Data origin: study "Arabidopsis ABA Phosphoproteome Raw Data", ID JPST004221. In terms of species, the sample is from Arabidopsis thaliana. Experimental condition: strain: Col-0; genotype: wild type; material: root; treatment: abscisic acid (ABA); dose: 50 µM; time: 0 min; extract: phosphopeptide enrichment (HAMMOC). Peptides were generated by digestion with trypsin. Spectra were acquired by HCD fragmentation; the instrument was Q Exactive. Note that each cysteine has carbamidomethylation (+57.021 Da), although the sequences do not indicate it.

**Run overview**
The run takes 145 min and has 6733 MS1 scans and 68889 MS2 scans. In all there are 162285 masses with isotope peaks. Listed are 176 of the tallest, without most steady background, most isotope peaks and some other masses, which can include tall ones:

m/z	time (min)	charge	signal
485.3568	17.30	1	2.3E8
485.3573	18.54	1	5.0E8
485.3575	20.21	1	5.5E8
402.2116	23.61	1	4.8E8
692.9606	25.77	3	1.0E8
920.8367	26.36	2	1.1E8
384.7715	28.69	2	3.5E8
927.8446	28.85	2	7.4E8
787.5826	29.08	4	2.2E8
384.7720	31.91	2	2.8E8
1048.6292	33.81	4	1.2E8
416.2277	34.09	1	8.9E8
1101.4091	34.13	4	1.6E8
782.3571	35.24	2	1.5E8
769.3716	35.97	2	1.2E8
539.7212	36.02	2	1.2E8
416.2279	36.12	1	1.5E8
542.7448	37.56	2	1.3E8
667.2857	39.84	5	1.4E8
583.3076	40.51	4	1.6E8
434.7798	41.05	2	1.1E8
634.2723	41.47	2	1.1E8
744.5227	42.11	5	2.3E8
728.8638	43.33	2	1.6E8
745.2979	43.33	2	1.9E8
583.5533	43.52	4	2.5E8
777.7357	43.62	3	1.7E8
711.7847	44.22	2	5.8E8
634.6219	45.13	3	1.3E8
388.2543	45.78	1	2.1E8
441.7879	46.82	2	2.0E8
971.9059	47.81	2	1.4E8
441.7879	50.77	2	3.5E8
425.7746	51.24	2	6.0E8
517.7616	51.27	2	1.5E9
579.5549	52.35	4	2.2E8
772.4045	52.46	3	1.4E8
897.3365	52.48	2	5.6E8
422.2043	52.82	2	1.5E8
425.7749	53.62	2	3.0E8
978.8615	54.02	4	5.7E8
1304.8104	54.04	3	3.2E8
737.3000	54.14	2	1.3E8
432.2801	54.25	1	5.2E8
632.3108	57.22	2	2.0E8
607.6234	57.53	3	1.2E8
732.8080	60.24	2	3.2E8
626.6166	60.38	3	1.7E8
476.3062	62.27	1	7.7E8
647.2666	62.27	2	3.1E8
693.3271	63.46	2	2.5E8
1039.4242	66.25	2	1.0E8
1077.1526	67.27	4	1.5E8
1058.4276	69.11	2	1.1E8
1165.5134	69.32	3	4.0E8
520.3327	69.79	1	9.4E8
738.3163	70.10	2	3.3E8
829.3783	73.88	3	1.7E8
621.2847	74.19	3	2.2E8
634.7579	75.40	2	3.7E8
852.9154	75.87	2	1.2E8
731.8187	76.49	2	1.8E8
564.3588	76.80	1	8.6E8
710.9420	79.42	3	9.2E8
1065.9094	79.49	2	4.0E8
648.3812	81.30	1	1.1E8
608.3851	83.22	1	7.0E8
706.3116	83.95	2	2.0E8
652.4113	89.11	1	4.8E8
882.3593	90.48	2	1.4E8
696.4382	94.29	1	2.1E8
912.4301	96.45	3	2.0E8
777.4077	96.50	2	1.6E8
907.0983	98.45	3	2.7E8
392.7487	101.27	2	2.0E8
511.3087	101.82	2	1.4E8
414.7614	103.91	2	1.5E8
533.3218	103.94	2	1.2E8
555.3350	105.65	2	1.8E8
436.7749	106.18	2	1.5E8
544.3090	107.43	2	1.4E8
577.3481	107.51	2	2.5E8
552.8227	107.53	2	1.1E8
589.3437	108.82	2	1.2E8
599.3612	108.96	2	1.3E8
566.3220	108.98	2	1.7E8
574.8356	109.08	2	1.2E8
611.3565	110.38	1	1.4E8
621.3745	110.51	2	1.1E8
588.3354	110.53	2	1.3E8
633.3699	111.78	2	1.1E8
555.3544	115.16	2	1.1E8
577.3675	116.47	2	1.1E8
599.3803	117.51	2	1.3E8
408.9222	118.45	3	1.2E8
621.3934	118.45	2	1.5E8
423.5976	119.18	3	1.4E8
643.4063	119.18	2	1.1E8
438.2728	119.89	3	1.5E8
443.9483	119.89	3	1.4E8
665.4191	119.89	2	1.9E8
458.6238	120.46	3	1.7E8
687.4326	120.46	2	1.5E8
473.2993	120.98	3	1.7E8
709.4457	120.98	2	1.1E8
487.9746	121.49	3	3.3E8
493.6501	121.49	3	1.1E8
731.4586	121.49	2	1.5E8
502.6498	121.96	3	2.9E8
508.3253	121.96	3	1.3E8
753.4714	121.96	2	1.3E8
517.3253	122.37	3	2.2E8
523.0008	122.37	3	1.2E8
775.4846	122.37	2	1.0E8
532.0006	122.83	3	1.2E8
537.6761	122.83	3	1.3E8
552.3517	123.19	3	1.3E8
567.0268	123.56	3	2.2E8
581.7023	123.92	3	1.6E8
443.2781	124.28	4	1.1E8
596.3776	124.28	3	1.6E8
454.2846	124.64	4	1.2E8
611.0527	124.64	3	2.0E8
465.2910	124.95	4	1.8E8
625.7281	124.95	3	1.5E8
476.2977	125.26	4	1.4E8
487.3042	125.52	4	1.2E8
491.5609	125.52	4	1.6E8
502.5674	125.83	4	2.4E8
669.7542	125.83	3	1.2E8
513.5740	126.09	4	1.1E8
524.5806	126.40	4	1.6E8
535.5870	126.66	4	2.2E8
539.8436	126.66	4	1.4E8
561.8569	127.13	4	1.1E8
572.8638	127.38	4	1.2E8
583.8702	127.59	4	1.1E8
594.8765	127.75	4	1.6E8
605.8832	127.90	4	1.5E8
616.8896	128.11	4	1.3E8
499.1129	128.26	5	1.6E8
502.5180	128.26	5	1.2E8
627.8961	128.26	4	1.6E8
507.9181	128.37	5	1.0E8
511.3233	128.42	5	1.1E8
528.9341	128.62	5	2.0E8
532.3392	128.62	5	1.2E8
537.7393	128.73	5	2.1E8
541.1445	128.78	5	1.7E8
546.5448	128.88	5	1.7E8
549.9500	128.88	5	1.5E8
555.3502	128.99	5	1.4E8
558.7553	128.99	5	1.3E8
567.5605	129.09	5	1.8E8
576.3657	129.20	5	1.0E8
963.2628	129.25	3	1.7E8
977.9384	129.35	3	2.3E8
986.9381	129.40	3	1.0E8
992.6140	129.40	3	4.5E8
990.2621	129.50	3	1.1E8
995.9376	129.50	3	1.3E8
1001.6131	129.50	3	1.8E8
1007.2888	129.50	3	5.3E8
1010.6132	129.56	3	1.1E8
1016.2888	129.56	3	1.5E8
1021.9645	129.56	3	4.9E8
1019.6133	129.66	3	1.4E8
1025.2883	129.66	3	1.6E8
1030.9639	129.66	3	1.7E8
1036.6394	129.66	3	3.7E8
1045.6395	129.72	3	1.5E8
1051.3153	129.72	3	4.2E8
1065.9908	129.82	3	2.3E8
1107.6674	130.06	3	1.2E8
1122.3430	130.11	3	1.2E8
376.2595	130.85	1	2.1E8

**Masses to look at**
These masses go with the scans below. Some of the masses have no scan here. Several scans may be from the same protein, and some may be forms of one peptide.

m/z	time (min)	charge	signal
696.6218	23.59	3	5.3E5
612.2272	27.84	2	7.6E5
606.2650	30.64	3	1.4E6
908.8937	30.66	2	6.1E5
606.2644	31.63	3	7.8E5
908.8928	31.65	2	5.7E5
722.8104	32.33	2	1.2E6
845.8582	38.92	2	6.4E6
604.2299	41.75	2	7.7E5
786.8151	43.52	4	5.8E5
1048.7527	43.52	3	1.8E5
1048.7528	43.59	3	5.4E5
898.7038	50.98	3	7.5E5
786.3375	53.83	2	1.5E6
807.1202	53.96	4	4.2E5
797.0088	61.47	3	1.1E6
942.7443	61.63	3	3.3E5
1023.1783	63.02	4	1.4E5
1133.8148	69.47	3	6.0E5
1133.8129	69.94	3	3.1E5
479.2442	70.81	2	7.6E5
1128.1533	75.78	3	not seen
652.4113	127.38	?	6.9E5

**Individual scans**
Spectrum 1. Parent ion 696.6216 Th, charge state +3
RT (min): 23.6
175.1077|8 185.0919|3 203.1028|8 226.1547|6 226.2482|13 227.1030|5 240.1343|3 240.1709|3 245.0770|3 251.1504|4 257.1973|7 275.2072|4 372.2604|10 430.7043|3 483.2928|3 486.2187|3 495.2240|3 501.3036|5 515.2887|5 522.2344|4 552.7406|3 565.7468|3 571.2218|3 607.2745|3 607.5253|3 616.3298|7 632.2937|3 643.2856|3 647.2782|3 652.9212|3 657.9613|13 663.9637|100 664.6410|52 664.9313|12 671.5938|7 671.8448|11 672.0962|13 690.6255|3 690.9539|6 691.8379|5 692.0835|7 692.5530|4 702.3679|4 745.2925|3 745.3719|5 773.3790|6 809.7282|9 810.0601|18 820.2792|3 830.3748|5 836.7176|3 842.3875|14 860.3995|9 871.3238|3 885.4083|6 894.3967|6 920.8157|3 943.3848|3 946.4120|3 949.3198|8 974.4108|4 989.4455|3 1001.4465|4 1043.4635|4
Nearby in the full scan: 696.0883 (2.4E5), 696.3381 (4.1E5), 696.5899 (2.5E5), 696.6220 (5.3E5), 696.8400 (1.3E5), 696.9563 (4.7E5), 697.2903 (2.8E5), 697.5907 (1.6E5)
Suggested sequence: TTEKEIS(+79.97)DDEDEDEPKK
ID confidence: 99%
From: Heat shock protein 90-1 (HSP90-1, P27323)
Fragment ions:
- a2+, 175.11
- b2-H2O+, 185.09
- b2+, 203.10
- PK internal, 226.15
- EP internal, 227.10
- DE internal, 245.08
- y2-H2O+, 257.20
- y2+, 275.21
- y3+, 372.26
- y7++, 430.70
- y4-H2O+, 483.29
- y8-H2O++, 486.22
- y8++, 495.22
- y4+, 501.30
- y9++, 552.74
- b10-H3PO4++, 565.75
- y5+, 616.33
- parent-H3PO4+++, 663.96
- parent-H2O+++, 690.63
- parent-NH3+++, 690.95
- b6+, 702.37
- b13-H3PO4++, 745.29
- y6+, 745.37
- y7-H2O+, 842.39
- y7+, 860.40
- y15-H3PO4++, 894.40
- y15++, 943.38
- y8+, 989.45
- b9-H3PO4+, 1001.45

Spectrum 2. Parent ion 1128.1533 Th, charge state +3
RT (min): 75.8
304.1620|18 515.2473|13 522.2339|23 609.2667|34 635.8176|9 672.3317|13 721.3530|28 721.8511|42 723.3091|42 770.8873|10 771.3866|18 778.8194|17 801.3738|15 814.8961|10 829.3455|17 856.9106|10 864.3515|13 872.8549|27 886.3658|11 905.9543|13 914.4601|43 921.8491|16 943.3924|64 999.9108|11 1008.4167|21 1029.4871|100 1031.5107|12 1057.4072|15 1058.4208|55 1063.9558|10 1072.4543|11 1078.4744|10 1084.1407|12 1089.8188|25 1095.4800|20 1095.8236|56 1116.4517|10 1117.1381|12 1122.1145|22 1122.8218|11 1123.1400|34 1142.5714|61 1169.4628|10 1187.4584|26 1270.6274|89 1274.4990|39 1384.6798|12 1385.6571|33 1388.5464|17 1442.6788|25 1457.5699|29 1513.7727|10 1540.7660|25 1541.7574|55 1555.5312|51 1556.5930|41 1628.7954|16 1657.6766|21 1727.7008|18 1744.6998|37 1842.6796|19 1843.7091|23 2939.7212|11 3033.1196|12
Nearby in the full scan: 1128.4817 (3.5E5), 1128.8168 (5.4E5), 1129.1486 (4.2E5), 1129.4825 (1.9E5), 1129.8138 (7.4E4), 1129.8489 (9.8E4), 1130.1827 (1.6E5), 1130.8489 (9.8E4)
Suggested sequence: VVSRDDELDLQNGVSTVS(+79.97)NSEDGYNSSMER
ID confidence: 98%
From: Protein CROWDED NUCLEI 4 (CRWN4, Q9FLH0)
Fragment ions:
- y2+, 304.16
- b9++, 515.25
- y4+, 522.23
- y5+, 609.27
- b11++, 635.82
- b6+, 672.33
- b13++, 721.35
- b13++ isotope, 721.85
- y6+, 723.31
- b14++, 770.89
- b14++ isotope, 771.39
- y14-H3PO4++, 778.82
- b7+, 801.37
- y15-H3PO4++, 829.35
- y16-H3PO4++, 872.85
- y7+, 886.37
- b17-NH3++, 905.95
- b8+, 914.46
- y16++, 921.85
- y8+, 943.39
- b9+, 1029.49
- y9+, 1058.42
- b10+, 1142.57
- y10-H2O+, 1169.46
- y10+, 1187.46
- b11+, 1270.63
- y11+, 1274.50
- b12+, 1384.68
- y12+, 1388.55
- y13-H3PO4+, 1457.57
- b14+, 1540.77
- y13+, 1555.53
- y15-H3PO4+, 1657.68
- y16-H3PO4+, 1744.70
- y16+, 1842.68

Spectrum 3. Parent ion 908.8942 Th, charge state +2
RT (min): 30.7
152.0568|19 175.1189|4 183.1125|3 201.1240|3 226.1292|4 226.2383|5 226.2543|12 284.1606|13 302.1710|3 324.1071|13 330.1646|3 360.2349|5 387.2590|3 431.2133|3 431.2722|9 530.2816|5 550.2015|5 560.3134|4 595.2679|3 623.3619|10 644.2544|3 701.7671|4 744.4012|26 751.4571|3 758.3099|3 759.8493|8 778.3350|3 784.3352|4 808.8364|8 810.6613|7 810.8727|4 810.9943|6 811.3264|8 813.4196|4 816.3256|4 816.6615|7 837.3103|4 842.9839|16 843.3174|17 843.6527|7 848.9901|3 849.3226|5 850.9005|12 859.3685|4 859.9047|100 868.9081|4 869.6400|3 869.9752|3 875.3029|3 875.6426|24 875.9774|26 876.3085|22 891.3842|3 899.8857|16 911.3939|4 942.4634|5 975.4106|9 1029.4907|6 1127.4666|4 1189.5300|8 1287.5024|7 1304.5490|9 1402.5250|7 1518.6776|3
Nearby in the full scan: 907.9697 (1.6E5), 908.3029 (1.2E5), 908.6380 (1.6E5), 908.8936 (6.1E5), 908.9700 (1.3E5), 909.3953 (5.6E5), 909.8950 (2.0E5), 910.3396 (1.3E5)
Suggested sequence: VTTLDCSES(+79.97)PSEAGRK
ID confidence: 99%
From: Protein CROWDED NUCLEI 4 (CRWN4, Q9FLH0)
Fragment ions:
- b2-H2O+, 183.11
- b2+, 201.12
- b3-H2O+, 284.16
- b3+, 302.17
- TLD internal, 330.16
- y3+, 360.23
- TTLD internal, 431.21
- y4+, 431.27
- b5+, 530.28
- y5+, 560.31
- y11-H3PO4++, 595.27
- y11++, 644.25
- y12++, 701.77
- y7+, 744.40
- y13++, 758.31
- y14-H3PO4++, 759.85
- y14++, 808.84
- y8-H3PO4+, 813.42
- parent-H3PO4++, 859.90
- parent-H2O++, 899.89
- y8+, 911.39
- y9-H3PO4+, 942.46
- b9-H3PO4+, 975.41
- y10-H3PO4+, 1029.49
- y10+, 1127.47
- y11-H3PO4+, 1189.53
- y11+, 1287.50
- y12-H3PO4+, 1304.55
- y12+, 1402.53
- y14-H3PO4+, 1518.68

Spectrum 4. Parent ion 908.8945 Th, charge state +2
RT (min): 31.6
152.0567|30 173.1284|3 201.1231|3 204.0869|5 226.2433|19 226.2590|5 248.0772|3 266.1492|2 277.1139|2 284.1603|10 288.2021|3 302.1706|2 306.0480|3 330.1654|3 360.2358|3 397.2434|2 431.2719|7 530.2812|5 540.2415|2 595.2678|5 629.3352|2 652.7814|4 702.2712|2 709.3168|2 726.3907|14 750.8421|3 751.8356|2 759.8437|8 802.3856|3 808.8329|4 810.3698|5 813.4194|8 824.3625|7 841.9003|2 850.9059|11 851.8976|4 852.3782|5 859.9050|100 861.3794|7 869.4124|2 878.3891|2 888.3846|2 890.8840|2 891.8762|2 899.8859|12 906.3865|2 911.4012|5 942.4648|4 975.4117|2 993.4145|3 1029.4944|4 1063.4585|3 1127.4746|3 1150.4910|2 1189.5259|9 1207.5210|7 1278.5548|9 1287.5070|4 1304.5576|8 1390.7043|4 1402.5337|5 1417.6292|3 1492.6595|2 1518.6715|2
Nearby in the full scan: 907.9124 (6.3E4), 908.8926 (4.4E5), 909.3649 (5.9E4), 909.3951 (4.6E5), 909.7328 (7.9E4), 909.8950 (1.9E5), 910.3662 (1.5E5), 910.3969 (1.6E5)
The same precursor as scan 3. A modification may sit on another residue here, which would move the fragments between the two sites. Recurring here: scan 3's b5+, y3+, y4+, y8+, y10+, y11+, y12+ and y14++.
Suggested sequence: VTTLDCSESPS(+79.97)EAGRK
ID confidence: 99%
From: Protein CROWDED NUCLEI 4 (CRWN4, Q9FLH0)
Fragment ions:
- a2+, 173.13
- b2+, 201.12
- b3-H2O+, 284.16
- b3+, 302.17
- TLD internal, 330.17
- y3+, 360.24
- b4-H2O+, 397.24
- y4+, 431.27
- b5+, 530.28
- y11-H3PO4++, 595.27
- y6-H3PO4+, 629.34
- y12-H3PO4++, 652.78
- y7-H3PO4+, 726.39
- y14-H3PO4++, 759.84
- y14++, 808.83
- y15-H3PO4++, 810.37
- y8-H3PO4+, 813.42
- y7+, 824.36
- parent-H3PO4++, 859.91
- a8+, 878.39
- b8-H2O+, 888.38
- parent-H2O++, 899.89
- b8+, 906.39
- y8+, 911.40
- y9-H3PO4+, 942.46
- b9-H2O+, 975.41
- b9+, 993.41
- y10-H3PO4+, 1029.49
- y10+, 1127.47
- y11-H3PO4+, 1189.53
- y11+, 1287.51
- y12-H3PO4+, 1304.56
- y12+, 1402.53
- y13-H3PO4+, 1417.63
- y14-H3PO4+, 1518.67

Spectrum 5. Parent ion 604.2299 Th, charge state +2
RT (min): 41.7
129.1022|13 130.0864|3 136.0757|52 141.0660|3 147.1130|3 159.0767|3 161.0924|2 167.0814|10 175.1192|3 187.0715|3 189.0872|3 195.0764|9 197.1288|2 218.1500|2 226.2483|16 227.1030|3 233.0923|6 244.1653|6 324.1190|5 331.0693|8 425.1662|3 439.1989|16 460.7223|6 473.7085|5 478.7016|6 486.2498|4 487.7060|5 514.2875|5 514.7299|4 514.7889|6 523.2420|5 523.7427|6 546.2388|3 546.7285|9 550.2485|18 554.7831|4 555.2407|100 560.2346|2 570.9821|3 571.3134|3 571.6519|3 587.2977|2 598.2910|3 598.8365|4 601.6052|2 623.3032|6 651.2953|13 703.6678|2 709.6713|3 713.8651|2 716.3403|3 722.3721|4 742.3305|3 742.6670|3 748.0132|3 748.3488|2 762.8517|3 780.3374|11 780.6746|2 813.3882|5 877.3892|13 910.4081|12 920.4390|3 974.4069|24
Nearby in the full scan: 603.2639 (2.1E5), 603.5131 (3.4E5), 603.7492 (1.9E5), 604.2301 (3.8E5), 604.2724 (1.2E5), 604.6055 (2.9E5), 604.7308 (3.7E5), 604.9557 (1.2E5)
Suggested sequence: YS(+79.97)PETPM(+15.99)MR
ID confidence: 99%
From: E3 ubiquitin-protein ligase JMJ24 (JMJ24, F4HZD1)
Fragment ions:
- immonium Y, 136.08
- y1+, 175.12
- PE internal, 227.10
- b2-H3PO4+, 233.09
- b2+, 331.07
- y7++, 439.20
- y8-H3PO4++, 473.71
- y4-CH4SO+, 486.25
- y4+, 550.25
- parent-H3PO4++, 555.24
- b5-H3PO4+, 560.23
- y5-CH4SO+, 587.30
- y5+, 651.30
- y6-CH4SO+, 716.34
- y6+, 780.34
- y7-CH4SO+, 813.39
- y7+, 877.39

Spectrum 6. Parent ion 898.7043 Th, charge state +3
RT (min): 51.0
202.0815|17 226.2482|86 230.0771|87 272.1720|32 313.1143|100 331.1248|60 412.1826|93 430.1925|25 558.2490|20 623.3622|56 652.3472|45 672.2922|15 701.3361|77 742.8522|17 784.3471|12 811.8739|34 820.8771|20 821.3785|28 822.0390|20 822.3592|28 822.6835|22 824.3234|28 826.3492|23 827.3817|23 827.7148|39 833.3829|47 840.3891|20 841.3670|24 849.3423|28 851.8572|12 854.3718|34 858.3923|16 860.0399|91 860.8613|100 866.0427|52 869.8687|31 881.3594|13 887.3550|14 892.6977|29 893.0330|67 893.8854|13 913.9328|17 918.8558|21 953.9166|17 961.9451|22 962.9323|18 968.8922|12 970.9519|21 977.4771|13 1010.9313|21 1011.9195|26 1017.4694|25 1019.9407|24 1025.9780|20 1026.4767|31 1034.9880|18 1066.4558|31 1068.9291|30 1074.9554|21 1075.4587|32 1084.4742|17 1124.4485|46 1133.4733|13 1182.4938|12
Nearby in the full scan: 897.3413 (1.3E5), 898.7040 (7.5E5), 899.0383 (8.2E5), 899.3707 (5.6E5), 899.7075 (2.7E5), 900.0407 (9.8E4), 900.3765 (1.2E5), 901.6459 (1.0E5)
Suggested sequence: NDTVQNSVSS(+79.97)T(+79.97)PRS(+79.97)ATADHTLPR
ID confidence: 50%
Not ruled out: NDTVQNSVSS(+79.97)T(+79.97)PRSAT(+79.97)ADHTLPR (confidence 35%); NDTVQNSVS(+79.97)ST(+79.97)PRS(+79.97)ATADHTLPR (confidence 5%); NDTVQNSVS(+79.97)ST(+79.97)PRSAT(+79.97)ADHTLPR (confidence 5%)
These differ only in where the modification sits.
From: BTB/POZ domain-containing protein At3g44820 (At3g44820, Q9FYC8)
Fragment ions for the first candidate:
- a2+, 202.08
- b2+, 230.08
- y2+, 272.17
- b3-H2O+, 313.11
- b3+, 331.12
- b4-H2O+, 412.18
- b4+, 430.19
- b5+, 558.25
- y5+, 623.36
- y12-H3PO4++, 652.35
- b6+, 672.29
- y12++, 701.34
- y13-H3PO4++, 742.85
- y14-H3PO4++, 826.35
- b8-H2O+, 840.39
- b8-NH3+, 841.37
- b8+, 858.39
- parent-H3PO4+++, 866.04
- y15-H3PO4++, 869.87
- parent-H2O+++, 892.70
- parent-NH3+++, 893.03
- y15++, 918.86
- y18-H3PO4++, 1019.94
- y18++, 1068.93
- y19-NH3++, 1124.45
- y20++, 1182.49

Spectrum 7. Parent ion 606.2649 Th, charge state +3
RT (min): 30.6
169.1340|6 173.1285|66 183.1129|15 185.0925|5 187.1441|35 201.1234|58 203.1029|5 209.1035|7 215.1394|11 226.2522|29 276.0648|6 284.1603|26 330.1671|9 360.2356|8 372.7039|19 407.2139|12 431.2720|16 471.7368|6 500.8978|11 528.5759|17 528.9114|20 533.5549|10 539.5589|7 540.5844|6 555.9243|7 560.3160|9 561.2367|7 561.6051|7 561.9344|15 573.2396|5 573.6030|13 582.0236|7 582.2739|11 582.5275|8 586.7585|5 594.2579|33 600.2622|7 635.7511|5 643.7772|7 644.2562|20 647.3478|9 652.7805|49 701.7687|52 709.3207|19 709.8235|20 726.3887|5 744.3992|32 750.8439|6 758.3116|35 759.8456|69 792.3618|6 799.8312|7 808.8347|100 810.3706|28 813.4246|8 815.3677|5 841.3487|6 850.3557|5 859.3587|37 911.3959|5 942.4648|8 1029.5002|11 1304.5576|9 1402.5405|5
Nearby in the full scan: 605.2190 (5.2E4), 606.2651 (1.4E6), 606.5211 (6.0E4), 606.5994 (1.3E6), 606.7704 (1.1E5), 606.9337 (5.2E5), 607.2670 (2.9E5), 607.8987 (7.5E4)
Same neutral mass as scan 3, in a different charge state and at about the same time. Shared peaks include scan 3's y5+, y7+, y8+, y11++, y12+, y12++, y13++ and y14++.
Suggested sequence: VTTLDCSES(+79.97)PSEAGRK
ID confidence: 99%
From: Protein CROWDED NUCLEI 4 (CRWN4, Q9FLH0)
Fragment ions:
- a2+, 173.13
- b2-H2O+, 183.11
- PS internal, 185.09
- TL-CO internal, 187.14
- b2+, 201.12
- TT internal, 203.10
- TL internal, 215.14
- DC internal, 276.06
- b3-H2O+, 284.16
- TLD internal, 330.17
- y3+, 360.24
- y7++, 372.70
- y8-H3PO4++, 407.21
- y4+, 431.27
- y9-H3PO4++, 471.74
- y14+++, 539.56
- y5+, 560.32
- y15+++, 573.24
- parent-H3PO4+++, 573.60
- parent-H2O+++, 600.26
- y11++, 644.26
- y6+, 647.35
- y12-H3PO4++, 652.78
- y12++, 701.77
- y13-H3PO4++, 709.32
- y13-H3PO4++ isotope, 709.82
- y7-H2O+, 726.39
- y7+, 744.40
- y13++, 758.31
- y14-H3PO4++, 759.85
- y14-H2O++, 799.83
- y14++, 808.83
- y15-H3PO4++, 810.37
- y8-H3PO4+, 813.42
- y15-H2O++, 850.36
- y15++, 859.36
- y8+, 911.40
- y9-H3PO4+, 942.46
- y10-H3PO4+, 1029.50
- y12-H3PO4+, 1304.56
- y12+, 1402.54

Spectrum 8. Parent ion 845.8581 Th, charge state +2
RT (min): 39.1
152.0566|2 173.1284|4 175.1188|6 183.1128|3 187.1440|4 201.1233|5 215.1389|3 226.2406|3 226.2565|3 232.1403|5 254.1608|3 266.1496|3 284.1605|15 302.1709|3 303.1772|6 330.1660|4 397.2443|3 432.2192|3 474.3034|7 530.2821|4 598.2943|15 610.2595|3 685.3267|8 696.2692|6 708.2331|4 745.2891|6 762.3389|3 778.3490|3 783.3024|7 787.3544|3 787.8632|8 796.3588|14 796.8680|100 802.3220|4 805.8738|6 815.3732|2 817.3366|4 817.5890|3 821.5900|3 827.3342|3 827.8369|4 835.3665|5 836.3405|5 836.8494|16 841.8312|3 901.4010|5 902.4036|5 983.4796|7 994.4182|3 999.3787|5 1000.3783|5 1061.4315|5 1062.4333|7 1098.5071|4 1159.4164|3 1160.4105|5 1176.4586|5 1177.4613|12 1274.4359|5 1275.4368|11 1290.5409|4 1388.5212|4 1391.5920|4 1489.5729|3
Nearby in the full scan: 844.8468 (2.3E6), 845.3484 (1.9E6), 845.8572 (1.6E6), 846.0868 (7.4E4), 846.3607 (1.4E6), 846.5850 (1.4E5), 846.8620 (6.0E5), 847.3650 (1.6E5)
Suggested sequence: VTTLDCSESPS(+79.97)EAGR picked at isotope +2
ID confidence: 85%
Not ruled out: none of these (confidence 15%)
From: Protein CROWDED NUCLEI 4 (CRWN4, Q9FLH0)
Fragment ions:
- a2+, 173.13
- y1+, 175.12
- b2-H2O+, 183.11
- b2+, 201.12
- y2+, 232.14
- b3-H2O+, 284.16
- b3+, 302.17
- y3+, 303.18
- TLD internal, 330.17
- b4-H2O+, 397.24
- y4+, 432.22
- b5+, 530.28
- y6-H3PO4+, 598.29
- y7-H3PO4+, 685.33
- y6+, 696.27
- y7+, 783.30
- y9-H3PO4+, 901.40
- y9-H3PO4+ isotope, 902.40
- y9+, 999.38
- y9+ isotope, 1000.38
- y10-H3PO4+, 1061.43
- y10-H3PO4+ isotope, 1062.43
- y10+, 1159.42
- y10+ isotope, 1160.41
- y11-H3PO4+, 1176.46
- y11-H3PO4+ isotope, 1177.46
- y11+, 1274.44
- y11+ isotope, 1275.44

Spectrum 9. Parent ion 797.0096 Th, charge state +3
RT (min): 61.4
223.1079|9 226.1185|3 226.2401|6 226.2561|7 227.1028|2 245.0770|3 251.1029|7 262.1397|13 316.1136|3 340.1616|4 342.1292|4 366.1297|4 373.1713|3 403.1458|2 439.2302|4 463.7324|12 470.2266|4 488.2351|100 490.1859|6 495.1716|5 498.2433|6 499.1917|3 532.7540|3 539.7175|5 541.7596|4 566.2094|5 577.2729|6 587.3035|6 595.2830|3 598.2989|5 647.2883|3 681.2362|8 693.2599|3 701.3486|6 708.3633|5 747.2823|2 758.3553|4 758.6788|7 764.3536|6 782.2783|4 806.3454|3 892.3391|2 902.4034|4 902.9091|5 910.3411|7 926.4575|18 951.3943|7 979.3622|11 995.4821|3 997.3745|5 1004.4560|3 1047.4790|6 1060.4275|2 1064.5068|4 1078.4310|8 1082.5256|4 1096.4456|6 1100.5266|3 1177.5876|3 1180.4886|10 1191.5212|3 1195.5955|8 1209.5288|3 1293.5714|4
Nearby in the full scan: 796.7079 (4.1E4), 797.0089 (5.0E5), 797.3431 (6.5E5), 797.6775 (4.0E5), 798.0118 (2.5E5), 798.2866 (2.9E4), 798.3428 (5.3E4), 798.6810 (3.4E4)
Suggested sequence: YSDEADTQSVISS(+79.97)PQNVPEDK
ID confidence: 95%
From: Protein CROWDED NUCLEI 4 (CRWN4, Q9FLH0)
Fragment ions:
- a2+, 223.11
- PQ internal, 226.12
- PE internal, 227.10
- DE internal, 245.08
- b2+, 251.10
- y2+, 262.14
- DEA internal, 316.11
- PQN internal, 340.16
- PED internal, 342.13
- b3+, 366.13
- y3-H2O+, 373.17
- SDEA internal, 403.15
- PQNV internal, 439.23
- y8++, 463.73
- y4-H2O+, 470.23
- y4+, 488.24
- b4+, 495.17
- y9-H3PO4++, 498.24
- y10-H3PO4++, 541.76
- b5+, 566.21
- y5+, 587.30
- y11-H3PO4++, 598.30
- y11++, 647.29
- b6+, 681.24
- y6+, 701.35
- parent-H3PO4+++, 764.35
- b7+, 782.28
- b8-H2O+, 892.34
- b8+, 910.34
- y8+, 926.46
- b9-H2O+, 979.36
- y9-H3PO4+, 995.48
- b9+, 997.37
- b10-H2O+, 1078.43
- b10+, 1096.45
- y10+, 1180.49
- b11-H2O+, 1191.52
- y11-H3PO4+, 1195.60
- b11+, 1209.53
- y11+, 1293.57

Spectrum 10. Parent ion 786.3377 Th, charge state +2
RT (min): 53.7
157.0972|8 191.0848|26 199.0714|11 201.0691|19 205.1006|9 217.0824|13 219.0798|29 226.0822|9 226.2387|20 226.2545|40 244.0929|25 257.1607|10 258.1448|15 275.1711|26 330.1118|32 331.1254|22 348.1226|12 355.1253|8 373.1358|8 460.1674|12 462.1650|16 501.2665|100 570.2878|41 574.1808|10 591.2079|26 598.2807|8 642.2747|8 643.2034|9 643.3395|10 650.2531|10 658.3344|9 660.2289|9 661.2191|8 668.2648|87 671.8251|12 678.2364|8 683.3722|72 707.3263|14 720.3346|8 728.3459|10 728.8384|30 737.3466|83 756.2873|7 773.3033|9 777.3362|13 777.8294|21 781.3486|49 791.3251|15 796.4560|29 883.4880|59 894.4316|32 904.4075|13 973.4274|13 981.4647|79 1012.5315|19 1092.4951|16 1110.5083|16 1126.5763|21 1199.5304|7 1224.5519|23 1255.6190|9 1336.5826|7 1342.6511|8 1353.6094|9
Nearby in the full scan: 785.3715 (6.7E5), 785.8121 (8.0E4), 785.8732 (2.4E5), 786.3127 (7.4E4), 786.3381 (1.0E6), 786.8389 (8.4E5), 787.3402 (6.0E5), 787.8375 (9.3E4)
Suggested sequence: MSENESLLS(+79.97)PEQK
ID confidence: 99%
From: E3 ubiquitin-protein ligase JMJ24 (JMJ24, F4HZD1)
Fragment ions:
- a2+, 191.08
- SE-H2O internal, 199.07
- b2-H2O+, 201.07
- SE internal, 217.08
- b2+, 219.08
- EN-H2O internal, 226.08
- EN internal, 244.09
- y2-H2O+, 257.16
- y2-NH3+, 258.14
- y2+, 275.17
- b3-H2O+, 330.11
- SEN internal, 331.13
- b3+, 348.12
- ENE-H2O internal, 355.13
- ENE internal, 373.14
- SENE internal, 460.17
- b4+, 462.17
- y4+, 501.27
- y5-H3PO4+, 570.29
- b5-NH3+, 574.18
- b5+, 591.21
- y5-H2O+, 650.25
- b6-H2O+, 660.23
- b6-NH3+, 661.22
- y5+, 668.26
- y12-H3PO4++, 671.83
- b6+, 678.24
- y6-H3PO4+, 683.37
- parent-H3PO4++, 737.35
- parent-H2O++, 777.34
- parent-NH3++, 777.83
- y6+, 781.35
- b7+, 791.33
- y7-H3PO4+, 796.46
- y8-H3PO4+, 883.49
- y7+, 894.43
- b8+, 904.41
- b9-H3PO4+, 973.43
- y8+, 981.46
- y9-H3PO4+, 1012.53
- y9-H2O+, 1092.50
- y9+, 1110.51
- y10-H3PO4+, 1126.58
- b11-H3PO4+, 1199.53
- y10+, 1224.55
- y11-H3PO4+, 1255.62
- y12-H3PO4+, 1342.65

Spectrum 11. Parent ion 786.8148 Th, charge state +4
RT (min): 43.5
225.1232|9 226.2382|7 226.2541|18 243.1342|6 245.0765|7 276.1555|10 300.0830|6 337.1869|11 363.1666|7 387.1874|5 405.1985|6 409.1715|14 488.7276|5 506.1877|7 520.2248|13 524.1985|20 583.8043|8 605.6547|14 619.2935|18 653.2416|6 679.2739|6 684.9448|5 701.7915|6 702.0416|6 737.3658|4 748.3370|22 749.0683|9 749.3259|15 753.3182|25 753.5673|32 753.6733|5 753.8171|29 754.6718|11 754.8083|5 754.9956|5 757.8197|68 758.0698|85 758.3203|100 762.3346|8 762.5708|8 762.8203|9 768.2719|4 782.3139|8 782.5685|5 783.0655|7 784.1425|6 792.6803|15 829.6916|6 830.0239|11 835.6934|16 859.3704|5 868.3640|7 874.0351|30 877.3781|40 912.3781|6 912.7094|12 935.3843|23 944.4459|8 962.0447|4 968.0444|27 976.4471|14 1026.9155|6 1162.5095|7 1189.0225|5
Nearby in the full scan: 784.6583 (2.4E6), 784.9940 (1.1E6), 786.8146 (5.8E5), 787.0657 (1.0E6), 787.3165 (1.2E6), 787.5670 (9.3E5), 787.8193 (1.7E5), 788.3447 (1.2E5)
Suggested sequence: EIS(+79.97)DDEDEDEPKKENEGEVEEVDEEK
ID confidence: 99%
From: Heat shock protein 90-1 (HSP90-1, P27323)
Fragment ions:
- b2-H2O+, 225.12
- b2+, 243.13
- y2+, 276.16
- y3-H2O+, 387.19
- y3+, 405.20
- y8++, 488.73
- y4+, 520.22
- y5+, 619.29
- y6+, 748.34
- parent-H2O++++, 782.31
- parent-H2O++++ isotope, 782.57
- y20+++, 792.68
- y21+++, 835.69
- y7-H2O+, 859.37
- y22+++, 874.04
- y7+, 877.38
- y23+++, 912.38
- y23+++ isotope, 912.71
- y16++, 944.45
- y24+++, 968.04
- y8+, 976.45
- y10+, 1162.51

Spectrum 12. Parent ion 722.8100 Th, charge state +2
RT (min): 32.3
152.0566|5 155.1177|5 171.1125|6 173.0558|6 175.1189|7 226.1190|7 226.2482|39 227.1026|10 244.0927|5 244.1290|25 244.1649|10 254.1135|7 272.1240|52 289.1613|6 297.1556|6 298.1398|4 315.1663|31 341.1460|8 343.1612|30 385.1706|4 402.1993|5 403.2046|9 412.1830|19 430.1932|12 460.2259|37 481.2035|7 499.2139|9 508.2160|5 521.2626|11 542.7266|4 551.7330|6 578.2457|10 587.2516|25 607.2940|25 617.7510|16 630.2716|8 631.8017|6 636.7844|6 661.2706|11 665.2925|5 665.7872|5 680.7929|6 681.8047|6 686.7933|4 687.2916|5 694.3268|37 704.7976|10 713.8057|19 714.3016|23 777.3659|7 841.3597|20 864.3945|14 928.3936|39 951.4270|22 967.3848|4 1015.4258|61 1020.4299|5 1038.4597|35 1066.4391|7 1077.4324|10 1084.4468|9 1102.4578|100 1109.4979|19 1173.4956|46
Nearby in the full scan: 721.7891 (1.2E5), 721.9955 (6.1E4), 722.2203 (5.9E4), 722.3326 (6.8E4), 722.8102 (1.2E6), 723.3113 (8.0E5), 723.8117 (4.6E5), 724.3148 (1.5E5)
Suggested sequence: AAEASSPPY(+79.97)QTSR
ID confidence: 99%
From: TPR15 (AXX17_At2g38790, A0A178VZX6)
Fragment ions:
- y1+, 175.12
- a3+, 244.13
- b3-H2O+, 254.11
- b3+, 272.12
- a4+, 315.17
- b4+, 343.16
- a5+, 402.20
- b5-H2O+, 412.18
- b5+, 430.19
- b6-H2O+, 499.21
- y8++, 508.22
- y9-H2O++, 542.73
- y9++, 551.73
- y10-H2O++, 578.25
- y10++, 587.25
- y12++, 687.29
- parent-H2O++, 713.81
- parent-NH3++, 714.30
- y7+, 928.39
- y8+, 1015.43
- y9-H2O+, 1084.45
- y9+, 1102.46
- y10+, 1173.50

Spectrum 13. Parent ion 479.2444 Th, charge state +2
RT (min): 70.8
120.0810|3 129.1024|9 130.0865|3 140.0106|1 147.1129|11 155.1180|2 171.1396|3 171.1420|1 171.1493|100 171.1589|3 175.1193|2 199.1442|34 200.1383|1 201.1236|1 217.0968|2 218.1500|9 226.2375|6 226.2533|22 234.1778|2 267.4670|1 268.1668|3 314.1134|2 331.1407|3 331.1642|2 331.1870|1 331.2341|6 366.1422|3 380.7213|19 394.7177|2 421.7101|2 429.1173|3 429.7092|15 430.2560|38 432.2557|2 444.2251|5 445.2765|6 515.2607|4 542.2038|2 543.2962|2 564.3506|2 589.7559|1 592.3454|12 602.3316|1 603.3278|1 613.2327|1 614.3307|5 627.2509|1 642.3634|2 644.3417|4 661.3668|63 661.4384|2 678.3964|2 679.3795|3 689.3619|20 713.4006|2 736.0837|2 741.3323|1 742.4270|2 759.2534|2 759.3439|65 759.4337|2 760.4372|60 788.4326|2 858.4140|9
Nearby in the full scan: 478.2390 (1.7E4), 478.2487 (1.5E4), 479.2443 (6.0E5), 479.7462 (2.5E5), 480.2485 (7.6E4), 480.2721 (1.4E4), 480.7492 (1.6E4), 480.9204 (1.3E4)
Suggested sequence: VVS(+79.97)FNLAK
ID confidence: 99%
From: BTB/POZ domain-containing protein At3g44820 (At3g44820, Q9FYC8)
Fragment ions:
- immonium F, 120.08
- y1-H2O+, 129.10
- y1-NH3+, 130.09
- y1+, 147.11
- a2+, 171.15
- b2+, 199.14
- y2-H2O+, 200.14
- y2-NH3+, 201.12
- y2+, 218.15
- b3-H3PO4+, 268.17
- y6-H3PO4++, 331.19
- y3+, 331.23
- b3+, 366.14
- y7-H3PO4++, 380.72
- S(+79.97)FN internal, 429.12
- y7++, 429.71
- parent-H3PO4++, 430.26
- y4+, 445.28
- S(+79.97)FNL internal, 542.20
- y5+, 592.35
- b5+, 627.25
- b6-H3PO4+, 642.36
- y6-H3PO4+, 661.37
- b7-H3PO4+, 713.40
- y6-H2O+, 741.33
- y6+, 759.34
- y7-H3PO4+, 760.44
- y7+, 858.41

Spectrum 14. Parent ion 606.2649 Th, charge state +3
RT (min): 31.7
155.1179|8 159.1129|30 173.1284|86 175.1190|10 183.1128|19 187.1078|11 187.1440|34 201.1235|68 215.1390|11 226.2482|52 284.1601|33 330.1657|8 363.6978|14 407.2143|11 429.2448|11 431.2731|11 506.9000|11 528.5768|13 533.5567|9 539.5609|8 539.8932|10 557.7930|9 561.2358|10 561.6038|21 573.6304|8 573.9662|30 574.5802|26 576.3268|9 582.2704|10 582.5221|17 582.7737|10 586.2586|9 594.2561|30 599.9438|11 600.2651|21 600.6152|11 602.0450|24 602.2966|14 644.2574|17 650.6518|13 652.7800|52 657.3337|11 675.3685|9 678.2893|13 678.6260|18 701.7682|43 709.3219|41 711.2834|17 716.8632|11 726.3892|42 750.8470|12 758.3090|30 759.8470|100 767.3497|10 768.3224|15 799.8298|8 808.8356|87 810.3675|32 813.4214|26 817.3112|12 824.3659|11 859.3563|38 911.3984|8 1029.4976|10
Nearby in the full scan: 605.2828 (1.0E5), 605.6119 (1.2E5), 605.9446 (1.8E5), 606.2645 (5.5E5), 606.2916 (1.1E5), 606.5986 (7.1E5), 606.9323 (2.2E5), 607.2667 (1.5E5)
The same precursor as scan 7. A modification may sit on another residue here, which would move the fragments between the two sites. The peaks in common include scan 7's y4+, y8+, y11++, y12++, y13++, y14++, y14+++ and y15++.
Suggested sequence: VTTLDCSESPS(+79.97)EAGRK
ID confidence: 99%
From: Protein CROWDED NUCLEI 4 (CRWN4, Q9FLH0)
Fragment ions:
- a2+, 173.13
- b2-H2O+, 183.11
- TL-CO internal, 187.14
- b2+, 201.12
- TL internal, 215.14
- b3-H2O+, 284.16
- TLD internal, 330.17
- y7-H3PO4++, 363.70
- y8-H3PO4++, 407.21
- y4+, 431.27
- y14+++, 539.56
- y14+++ isotope, 539.89
- parent-H2O+++, 600.27
- y11++, 644.26
- y12-H3PO4++, 652.78
- y12++, 701.77
- y13-H3PO4++, 709.32
- y7-H3PO4+, 726.39
- y13++, 758.31
- y14-H3PO4++, 759.85
- y14-H2O++, 799.83
- y14++, 808.84
- y15-H3PO4++, 810.37
- y8-H3PO4+, 813.42
- y7+, 824.37
- y15++, 859.36
- y8+, 911.40
- y10-H3PO4+, 1029.50

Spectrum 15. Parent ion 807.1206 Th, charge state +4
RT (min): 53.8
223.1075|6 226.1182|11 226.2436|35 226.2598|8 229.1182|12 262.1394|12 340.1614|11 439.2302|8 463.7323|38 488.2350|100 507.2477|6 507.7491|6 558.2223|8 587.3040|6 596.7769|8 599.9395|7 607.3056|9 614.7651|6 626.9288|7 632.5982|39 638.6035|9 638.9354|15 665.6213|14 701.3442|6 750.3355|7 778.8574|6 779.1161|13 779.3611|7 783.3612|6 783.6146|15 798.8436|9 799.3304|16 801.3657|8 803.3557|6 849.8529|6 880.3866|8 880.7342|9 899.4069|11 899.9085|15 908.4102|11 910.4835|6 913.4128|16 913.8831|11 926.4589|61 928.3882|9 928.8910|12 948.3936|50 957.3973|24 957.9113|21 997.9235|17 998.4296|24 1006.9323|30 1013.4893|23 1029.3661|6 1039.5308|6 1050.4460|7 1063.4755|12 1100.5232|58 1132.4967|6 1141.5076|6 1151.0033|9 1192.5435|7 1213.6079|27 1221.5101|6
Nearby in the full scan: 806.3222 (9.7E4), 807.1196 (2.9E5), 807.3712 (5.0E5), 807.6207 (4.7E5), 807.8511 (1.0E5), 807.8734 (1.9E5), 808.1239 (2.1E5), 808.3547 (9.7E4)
Suggested sequence: KHDVTQKYS(+79.97)DEADTQSVISSPQNVPEDK
ID confidence: 40%
Not ruled out: KHDVT(+79.97)QKYSDEADTQSVISSPQNVPEDK (confidence 30%); KHDVTQKY(+79.97)SDEADTQSVISSPQNVPEDK (confidence 20%)
These differ only in where the modification sits.
From: Protein CROWDED NUCLEI 4 (CRWN4, Q9FLH0)
Fragment ions for the first candidate:
- PQ internal, 226.12
- y2+, 262.14
- PQN internal, 340.16
- PQNV internal, 439.23
- y8++, 463.73
- y4+, 488.24
- y9++, 507.25
- y9++ isotope, 507.75
- y5+, 587.30
- y11++, 607.31
- b16+++, 638.60
- b16+++ isotope, 638.94
- y6+, 701.34
- b13-H3PO4++, 750.34
- b13++, 799.33
- b14++, 849.85
- b23+++, 880.39
- b16-H3PO4++, 908.41
- b24+++, 913.41
- b15++, 913.88
- y8+, 926.46
- b16-H2O++, 948.39
- b16++, 957.40
- b17-H2O++, 997.92
- b17-H2O++ isotope, 998.43
- b17++, 1006.93
- y9+, 1013.49
- b18++, 1063.48
- y10+, 1100.52
- b20-H2O++, 1141.51
- y11+, 1213.61

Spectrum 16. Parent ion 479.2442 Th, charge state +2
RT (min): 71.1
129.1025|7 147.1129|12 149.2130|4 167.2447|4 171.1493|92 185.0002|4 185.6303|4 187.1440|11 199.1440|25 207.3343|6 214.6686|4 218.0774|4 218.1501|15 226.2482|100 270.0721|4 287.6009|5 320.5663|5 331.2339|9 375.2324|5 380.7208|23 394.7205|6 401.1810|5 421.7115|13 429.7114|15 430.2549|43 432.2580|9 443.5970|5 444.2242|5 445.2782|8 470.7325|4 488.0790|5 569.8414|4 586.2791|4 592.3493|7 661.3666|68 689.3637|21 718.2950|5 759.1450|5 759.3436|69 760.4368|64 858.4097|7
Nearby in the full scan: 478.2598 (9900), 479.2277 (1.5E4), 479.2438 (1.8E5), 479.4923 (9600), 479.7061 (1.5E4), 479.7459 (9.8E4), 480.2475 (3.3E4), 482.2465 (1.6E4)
The same precursor as scan 13 and at about the same time. The peaks in common include that scan's y1+, y2+, y3+, y4+, y5+, y6+, y7+ and y7++.
Suggested sequence: VVS(+79.97)FNLAK
ID confidence: 99%
From: BTB/POZ domain-containing protein At3g44820 (At3g44820, Q9FYC8)
Fragment ions:
- y1-H2O+, 129.10
- y1+, 147.11
- a2+, 171.15
- b2+, 199.14
- y2+, 218.15
- y3+, 331.23
- y7-H3PO4++, 380.72
- y7++, 429.71
- parent-H3PO4++, 430.25
- y4+, 445.28
- parent-NH3++, 470.73
- y5+, 592.35
- y6-H3PO4+, 661.37
- y6+, 759.34
- y7-H3PO4+, 760.44
- y7+, 858.41

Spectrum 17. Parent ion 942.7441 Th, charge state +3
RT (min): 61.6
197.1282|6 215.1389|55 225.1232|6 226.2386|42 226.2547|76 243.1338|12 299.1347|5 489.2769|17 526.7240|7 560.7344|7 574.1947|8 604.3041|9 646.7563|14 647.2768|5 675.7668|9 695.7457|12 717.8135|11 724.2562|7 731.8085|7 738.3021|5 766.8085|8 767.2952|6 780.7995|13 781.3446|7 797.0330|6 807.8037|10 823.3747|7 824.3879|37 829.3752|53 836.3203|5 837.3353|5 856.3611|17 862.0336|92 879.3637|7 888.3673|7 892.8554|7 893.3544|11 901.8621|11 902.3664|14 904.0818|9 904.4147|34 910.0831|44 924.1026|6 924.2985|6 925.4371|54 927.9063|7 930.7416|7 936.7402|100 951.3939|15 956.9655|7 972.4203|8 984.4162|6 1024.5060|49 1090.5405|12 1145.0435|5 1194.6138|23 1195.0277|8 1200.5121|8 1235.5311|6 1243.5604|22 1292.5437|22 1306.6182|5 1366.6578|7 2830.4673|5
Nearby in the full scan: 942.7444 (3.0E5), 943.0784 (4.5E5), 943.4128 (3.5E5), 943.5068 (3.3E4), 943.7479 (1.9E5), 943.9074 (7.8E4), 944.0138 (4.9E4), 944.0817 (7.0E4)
Suggested sequence: ELPSNCDRPSHS(+79.97)GDGIVTGYDVASGR
ID confidence: 65%
Not ruled out: ELPSNCDRPS(+79.97)HSGDGIVTGYDVASGR (confidence 30%)
These differ only in where the modification sits.
From: hypothetical protein (AT9943_LOCUS5729, A0A7G2E3M0)
Fragment ions for the first candidate:
- a2+, 215.14
- b2-H2O+, 225.12
- b2+, 243.13
- PSN internal, 299.13
- y5+, 489.28
- b9-NH3++, 526.72
- PSNCD internal, 574.19
- y6+, 604.30
- b14-H2O++, 807.80
- y8+, 824.39
- b15-H2O++, 836.32
- y24+++, 862.03
- b16-H2O++, 892.86
- b16-NH3++, 893.35
- b16++, 901.86
- b16++ isotope, 902.37
- parent-H3PO4+++, 910.08
- y9+, 925.44
- y18++, 927.91
- parent-H2O+++, 936.74
- b17++, 951.39
- y19-H3PO4++, 956.97
- b8+, 972.42
- y10+, 1024.51
- y12+, 1194.61
- y23-H3PO4++, 1195.03
- y22++, 1200.51
- y24-H3PO4++, 1243.56
- y24++, 1292.54
- y14+, 1366.66

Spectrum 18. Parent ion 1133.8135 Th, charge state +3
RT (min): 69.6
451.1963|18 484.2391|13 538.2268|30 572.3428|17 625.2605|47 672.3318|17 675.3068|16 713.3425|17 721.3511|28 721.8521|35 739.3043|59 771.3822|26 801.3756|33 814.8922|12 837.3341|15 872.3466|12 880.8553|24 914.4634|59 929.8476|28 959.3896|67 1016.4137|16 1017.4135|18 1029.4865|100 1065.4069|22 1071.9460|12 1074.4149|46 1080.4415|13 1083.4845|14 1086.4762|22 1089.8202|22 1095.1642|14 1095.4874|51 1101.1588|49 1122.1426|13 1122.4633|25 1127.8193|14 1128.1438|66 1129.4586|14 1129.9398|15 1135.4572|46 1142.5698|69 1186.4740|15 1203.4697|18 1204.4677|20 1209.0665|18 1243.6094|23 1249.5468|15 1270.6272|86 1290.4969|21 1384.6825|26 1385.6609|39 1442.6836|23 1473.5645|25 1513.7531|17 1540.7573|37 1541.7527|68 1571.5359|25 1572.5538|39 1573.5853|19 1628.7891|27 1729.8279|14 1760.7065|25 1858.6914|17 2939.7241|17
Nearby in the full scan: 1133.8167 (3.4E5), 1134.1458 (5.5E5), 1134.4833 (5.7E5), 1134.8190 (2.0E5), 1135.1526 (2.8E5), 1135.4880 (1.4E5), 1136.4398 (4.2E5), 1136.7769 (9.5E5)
Relative to scan 2, the neutral mass is about 16.98 Da heavier. Recurring here: scan 2's b6+, b7+, b8+, b9+, b10+ and b11+.
Suggested sequence: VVSRDDELDLQN(+0.98)GVSTVS(+79.97)NSEDGYNSSM(+15.99)ER
ID confidence: 90%
From: Protein CROWDED NUCLEI 4 (CRWN4, Q9FLH0)
Fragment ions:
- y3+, 451.20
- y4+, 538.23
- y5+, 625.26
- b6+, 672.33
- y6-CH4SO+, 675.31
- b13-NH3++, 713.34
- b13++, 721.85
- y6+, 739.30
- b14++, 771.38
- b7+, 801.38
- b15++, 814.89
- y15-H3PO4++, 837.33
- y16-H3PO4++, 880.86
- b8+, 914.46
- y16++, 929.85
- y8+, 959.39
- y19-H3PO4++, 1016.41
- b9+, 1029.49
- y19++, 1065.41
- y9+, 1074.41
- y20-H3PO4++, 1080.44
- parent-H3PO4+++, 1101.16
- parent-H2O+++, 1127.82
- parent-NH3+++, 1128.14
- b10+, 1142.57
- y10+, 1203.47
- y10+ isotope, 1204.47
- b23++, 1249.55
- b11+, 1270.63
- y11+, 1290.50
- b12+, 1385.66
- b13+, 1442.68
- y13-H3PO4+, 1473.56
- a14+, 1513.75
- b14+, 1541.75
- y13+, 1571.54
- b15+, 1628.79
- b16+, 1729.83
- y16-H3PO4+, 1760.71
- y16+, 1858.69

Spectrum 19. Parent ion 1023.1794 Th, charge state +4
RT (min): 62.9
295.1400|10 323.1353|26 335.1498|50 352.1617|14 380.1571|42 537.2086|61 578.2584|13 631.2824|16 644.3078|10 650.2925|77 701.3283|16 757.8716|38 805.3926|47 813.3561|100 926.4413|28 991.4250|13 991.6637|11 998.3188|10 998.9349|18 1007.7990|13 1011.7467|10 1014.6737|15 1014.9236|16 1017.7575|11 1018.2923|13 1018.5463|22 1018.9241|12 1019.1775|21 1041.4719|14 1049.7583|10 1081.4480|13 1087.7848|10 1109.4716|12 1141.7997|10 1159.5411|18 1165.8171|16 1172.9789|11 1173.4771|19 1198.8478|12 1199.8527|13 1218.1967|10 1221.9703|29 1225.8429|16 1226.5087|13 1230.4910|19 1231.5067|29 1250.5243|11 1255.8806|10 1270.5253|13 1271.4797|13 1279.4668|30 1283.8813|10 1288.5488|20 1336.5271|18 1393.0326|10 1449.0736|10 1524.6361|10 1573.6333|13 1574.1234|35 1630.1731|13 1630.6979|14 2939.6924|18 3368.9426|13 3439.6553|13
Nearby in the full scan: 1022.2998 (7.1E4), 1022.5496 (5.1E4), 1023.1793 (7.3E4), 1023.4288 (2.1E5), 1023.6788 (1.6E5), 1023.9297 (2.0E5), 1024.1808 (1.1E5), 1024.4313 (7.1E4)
Suggested sequence: EPGGGPTARPQEQNIDGCTARDS(+79.97)ESEDNDLYLSDCR
ID confidence: 35%
Not ruled out: EPGGGPTARPQEQNIDGCTARDSES(+79.97)EDNDLYLSDCR (confidence 35%); EPGGGPTARPQEQNIDGCT(+79.97)ARDSESEDNDLYLSDCR (confidence 15%)
These differ only in where the modification sits.
From: hypothetical protein (AT9943_LOCUS5729, A0A7G2E3M0)
Fragment ions for the first candidate:
- b4-H2O+, 323.14
- y2+, 335.15
- b5-H2O+, 380.16
- y4+, 537.21
- y9++, 578.26
- b13-H2O++, 644.31
- y5+, 650.29
- b14-H2O++, 701.33
- b15-H2O++, 757.87
- b9-H2O+, 805.39
- y6+, 813.36
- y7+, 926.44
- parent-NH3++++, 1018.92
- parent-NH3++++ isotope, 1019.18
- y8+, 1041.47
- y28+++, 1141.80
- b12-H2O+, 1159.54
- y20-H3PO4++, 1172.98
- y20-H3PO4++ isotope, 1173.48
- y20++, 1221.97
- y21-H3PO4++, 1230.49
- y31+++, 1231.51
- y32+++, 1250.52
- y10+, 1270.53
- y21++, 1279.47
- y34+++, 1288.55
- y23++, 1393.03
- b29-H2O++, 1573.63
- b29-NH3++, 1574.12
- b30-H2O++, 1630.17

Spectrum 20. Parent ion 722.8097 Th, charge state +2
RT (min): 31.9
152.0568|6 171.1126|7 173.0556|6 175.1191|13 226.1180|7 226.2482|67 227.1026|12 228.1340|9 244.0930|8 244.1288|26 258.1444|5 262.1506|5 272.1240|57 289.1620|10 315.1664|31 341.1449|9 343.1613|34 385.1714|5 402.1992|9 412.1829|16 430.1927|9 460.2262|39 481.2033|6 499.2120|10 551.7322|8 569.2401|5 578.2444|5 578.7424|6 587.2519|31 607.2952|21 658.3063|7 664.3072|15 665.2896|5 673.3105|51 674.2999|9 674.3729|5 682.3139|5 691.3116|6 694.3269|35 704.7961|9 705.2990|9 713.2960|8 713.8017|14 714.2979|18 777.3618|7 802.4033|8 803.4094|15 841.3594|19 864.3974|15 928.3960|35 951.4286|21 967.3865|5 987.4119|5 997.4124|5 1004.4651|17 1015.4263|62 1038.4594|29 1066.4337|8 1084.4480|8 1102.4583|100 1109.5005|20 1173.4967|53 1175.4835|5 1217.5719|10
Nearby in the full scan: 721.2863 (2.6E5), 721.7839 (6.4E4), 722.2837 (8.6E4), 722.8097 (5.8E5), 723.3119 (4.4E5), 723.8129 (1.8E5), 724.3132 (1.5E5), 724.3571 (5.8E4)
Same precursor as scan 12 and at about the same time. Shared peaks include scan 12's b5+, y1+, y7+, y8+, y9+, y9++, y10+ and y10++.
Suggested sequence: AAEASSPPY(+79.97)QTSR
ID confidence: 98%
From: TPR15 (AXX17_At2g38790, A0A178VZX6)
Fragment ions:
- y1+, 175.12
- a3+, 244.13
- y2+, 262.15
- b3+, 272.12
- a4+, 315.17
- b4+, 343.16
- a5+, 402.20
- b5-H2O+, 412.18
- b5+, 430.19
- b6-H2O+, 499.21
- y9++, 551.73
- y10-H2O++, 578.24
- y10-NH3++, 578.74
- y10++, 587.25
- parent-H2O++, 713.80
- parent-NH3++, 714.30
- y7+, 928.40
- y8-H2O+, 997.41
- y8+, 1015.43
- y9-H2O+, 1084.45
- y9+, 1102.46
- y10+, 1173.50

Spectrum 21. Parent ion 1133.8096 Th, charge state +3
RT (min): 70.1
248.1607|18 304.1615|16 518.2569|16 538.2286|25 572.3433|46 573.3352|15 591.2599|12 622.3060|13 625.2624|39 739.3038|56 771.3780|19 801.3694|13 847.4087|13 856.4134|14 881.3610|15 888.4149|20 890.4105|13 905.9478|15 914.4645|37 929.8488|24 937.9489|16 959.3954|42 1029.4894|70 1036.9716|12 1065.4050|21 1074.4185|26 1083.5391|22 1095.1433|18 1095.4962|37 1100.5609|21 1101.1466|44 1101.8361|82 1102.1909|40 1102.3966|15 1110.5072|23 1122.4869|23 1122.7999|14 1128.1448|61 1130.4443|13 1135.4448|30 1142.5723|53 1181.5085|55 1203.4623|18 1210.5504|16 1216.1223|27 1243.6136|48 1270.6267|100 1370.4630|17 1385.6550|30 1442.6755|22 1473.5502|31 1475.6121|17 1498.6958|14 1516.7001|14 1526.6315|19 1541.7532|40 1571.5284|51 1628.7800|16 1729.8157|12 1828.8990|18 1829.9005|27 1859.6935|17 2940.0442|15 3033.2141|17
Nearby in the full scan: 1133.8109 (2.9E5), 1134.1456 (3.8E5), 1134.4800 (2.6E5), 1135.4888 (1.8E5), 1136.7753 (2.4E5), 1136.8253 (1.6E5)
Same precursor as scan 18. A modification may sit on another residue here, which would move the fragments between the two sites. The peaks in common include that scan's y5+, y6+, y8+, y9+, y10+, y13+, y16++ and y19++.
Suggested sequence: VVSRDDELDLQN(+0.98)GVSTVSNS(+79.97)EDGYNSSM(+15.99)ER
ID confidence: 90%
From: Protein CROWDED NUCLEI 4 (CRWN4, Q9FLH0)
Fragment ions:
- y2+, 304.16
- y4+, 538.23
- y5+, 625.26
- y6+, 739.30
- b14++, 771.38
- b7+, 801.37
- b16-H2O++, 856.41
- b17-H2O++, 905.95
- b8+, 914.46
- y16++, 929.85
- y8+, 959.40
- b9+, 1029.49
- y19++, 1065.41
- y9+, 1074.42
- parent-H3PO4+++, 1101.15
- parent-NH3+++, 1128.14
- b10+, 1142.57
- y10+, 1203.46
- b11+, 1270.63
- y11+, 1370.46
- b12+, 1385.66
- b13+, 1442.68
- y13-H3PO4+, 1473.55
- b14+, 1541.75
- y13+, 1571.53
- b15+, 1628.78
- b16+, 1729.82
- b17+, 1828.90
- b17+ isotope, 1829.90

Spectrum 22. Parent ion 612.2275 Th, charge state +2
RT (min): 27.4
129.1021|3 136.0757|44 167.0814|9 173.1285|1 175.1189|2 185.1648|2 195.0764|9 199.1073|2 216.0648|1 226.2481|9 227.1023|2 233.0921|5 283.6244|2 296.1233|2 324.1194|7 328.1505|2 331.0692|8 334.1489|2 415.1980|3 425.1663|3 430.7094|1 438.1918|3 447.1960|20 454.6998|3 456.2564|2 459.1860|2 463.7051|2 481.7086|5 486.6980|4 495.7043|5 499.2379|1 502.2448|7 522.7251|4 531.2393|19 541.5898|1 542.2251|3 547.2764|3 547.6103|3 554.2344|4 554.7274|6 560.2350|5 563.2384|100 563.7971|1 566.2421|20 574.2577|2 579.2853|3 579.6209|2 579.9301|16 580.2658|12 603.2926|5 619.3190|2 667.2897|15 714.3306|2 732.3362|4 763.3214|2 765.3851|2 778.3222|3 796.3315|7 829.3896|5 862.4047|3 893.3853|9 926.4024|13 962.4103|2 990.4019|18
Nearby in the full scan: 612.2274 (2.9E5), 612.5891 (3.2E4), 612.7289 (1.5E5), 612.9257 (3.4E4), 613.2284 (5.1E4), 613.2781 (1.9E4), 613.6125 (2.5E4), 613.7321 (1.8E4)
Compared with scan 5, the neutral mass is about 16.00 Da heavier. Recurring here: scan 5's b2+ and y1+. Shifted by that mass, divided by the ion's charge: scan 5's y4+ to 566.24, y5+ to 667.29, y6+ to 796.33, y7+ to 893.39, y7++ to 447.20.
Suggested sequence: YS(+79.97)PETPM(+15.99)M(+15.99)R
ID confidence: 99%
From: E3 ubiquitin-protein ligase JMJ24 (JMJ24, F4HZD1)
Fragment ions:
- immonium Y, 136.08
- y1+, 175.12
- TP internal, 199.11
- PE internal, 227.10
- b2-H3PO4+, 233.09
- y4++, 283.62
- PET internal, 328.15
- b2+, 331.07
- y5++, 334.15
- y7-CH4SO++, 415.20
- y7-H2O++, 438.19
- y7++, 447.20
- b4-H3PO4+, 459.19
- y8-H3PO4++, 481.71
- y4-CH4SO+, 502.24
- b5-H3PO4+, 560.24
- parent-H3PO4++, 563.24
- y4+, 566.24
- y5-CH4SO+, 603.29
- y5+, 667.29
- y6-CH4SO+, 732.34
- y6-H2O+, 778.32
- y6+, 796.33
- y7-CH4SO+, 829.39
- y7+, 893.39
- y8-H3PO4+, 962.41

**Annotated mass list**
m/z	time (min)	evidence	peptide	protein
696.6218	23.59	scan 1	TTEKEIS(+79.97)DDEDEDEPKK	HSP90-1
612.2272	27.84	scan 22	YS(+79.97)PETPM(+15.99)M(+15.99)R	JMJ24
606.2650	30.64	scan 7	VTTLDCSES(+79.97)PSEAGRK	CRWN4
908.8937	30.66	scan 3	VTTLDCSES(+79.97)PSEAGRK	CRWN4
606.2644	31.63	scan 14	VTTLDCSESPS(+79.97)EAGRK	CRWN4
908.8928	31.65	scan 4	VTTLDCSESPS(+79.97)EAGRK	CRWN4
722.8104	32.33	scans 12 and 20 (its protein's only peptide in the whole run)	AAEASSPPY(+79.97)QTSR	TPR15 (A0A178VZX6) (rests on one peptide)
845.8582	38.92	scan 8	VTTLDCSESPS(+79.97)EAGR picked at isotope +2	CRWN4
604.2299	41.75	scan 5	YS(+79.97)PETPM(+15.99)MR	JMJ24
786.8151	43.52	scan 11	EIS(+79.97)DDEDEDEPKKENEGEVEEVDEEK	HSP90-1
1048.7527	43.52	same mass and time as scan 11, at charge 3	EIS(+79.97)DDEDEDEPKKENEGEVEEVDEEK	HSP90-1
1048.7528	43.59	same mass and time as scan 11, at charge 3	EIS(+79.97)DDEDEDEPKKENEGEVEEVDEEK	HSP90-1
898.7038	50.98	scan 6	NDTVQNSVSS(+79.97)T(+79.97)PRS(+79.97)ATADHTLPR (site uncertain)	At3g44820
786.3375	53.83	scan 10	MSENESLLS(+79.97)PEQK	JMJ24
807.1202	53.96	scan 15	KHDVTQKYS(+79.97)DEADTQSVISSPQNVPEDK (site uncertain)	CRWN4
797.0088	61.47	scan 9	YSDEADTQSVISS(+79.97)PQNVPEDK	CRWN4
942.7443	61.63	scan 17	ELPSNCDRPSHS(+79.97)GDGIVTGYDVASGR (site uncertain)	hypothetical protein (A0A7G2E3M0)
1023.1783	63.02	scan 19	EPGGGPTARPQEQNIDGCTARDS(+79.97)ESEDNDLYLSDCR (site uncertain)	hypothetical protein (A0A7G2E3M0)
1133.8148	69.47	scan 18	VVSRDDELDLQN(+0.98)GVSTVS(+79.97)NSEDGYNSSM(+15.99)ER	CRWN4
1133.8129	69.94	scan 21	VVSRDDELDLQN(+0.98)GVSTVSNS(+79.97)EDGYNSSM(+15.99)ER	CRWN4
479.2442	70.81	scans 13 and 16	VVS(+79.97)FNLAK	At3g44820
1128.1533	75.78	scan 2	VVSRDDELDLQNGVSTVS(+79.97)NSEDGYNSSMER	CRWN4
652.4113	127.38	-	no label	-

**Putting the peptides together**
- Scans 1 and 11: 2 peptides of Heat shock protein 90-1 (HSP90-1, P27323). These scans cover residues 213-242 of its 700 residues.
- Scans 2, 3, 4, 7, 8, 9, 14, 15, 18 and 21: 5 peptides of Protein CROWDED NUCLEI 4 (CRWN4, Q9FLH0). These scans cover residues 775-804, 899-926 and 962-977 of its 1010 residues.
- Scans 5, 10 and 22: 2 peptides of E3 ubiquitin-protein ligase JMJ24 (JMJ24, F4HZD1). These scans cover residues 143-151 and 701-713 of its 944 residues.
- Scans 6, 13 and 16: 2 peptides of BTB/POZ domain-containing protein At3g44820 (At3g44820, Q9FYC8). These scans cover residues 274-281 and 614-636 of its 651 residues.
- Scans 17 and 19: 2 peptides of hypothetical protein (AT9943_LOCUS5729, A0A7G2E3M0). These scans cover residues 974-1009 and 1474-1499 of its 1611 residues.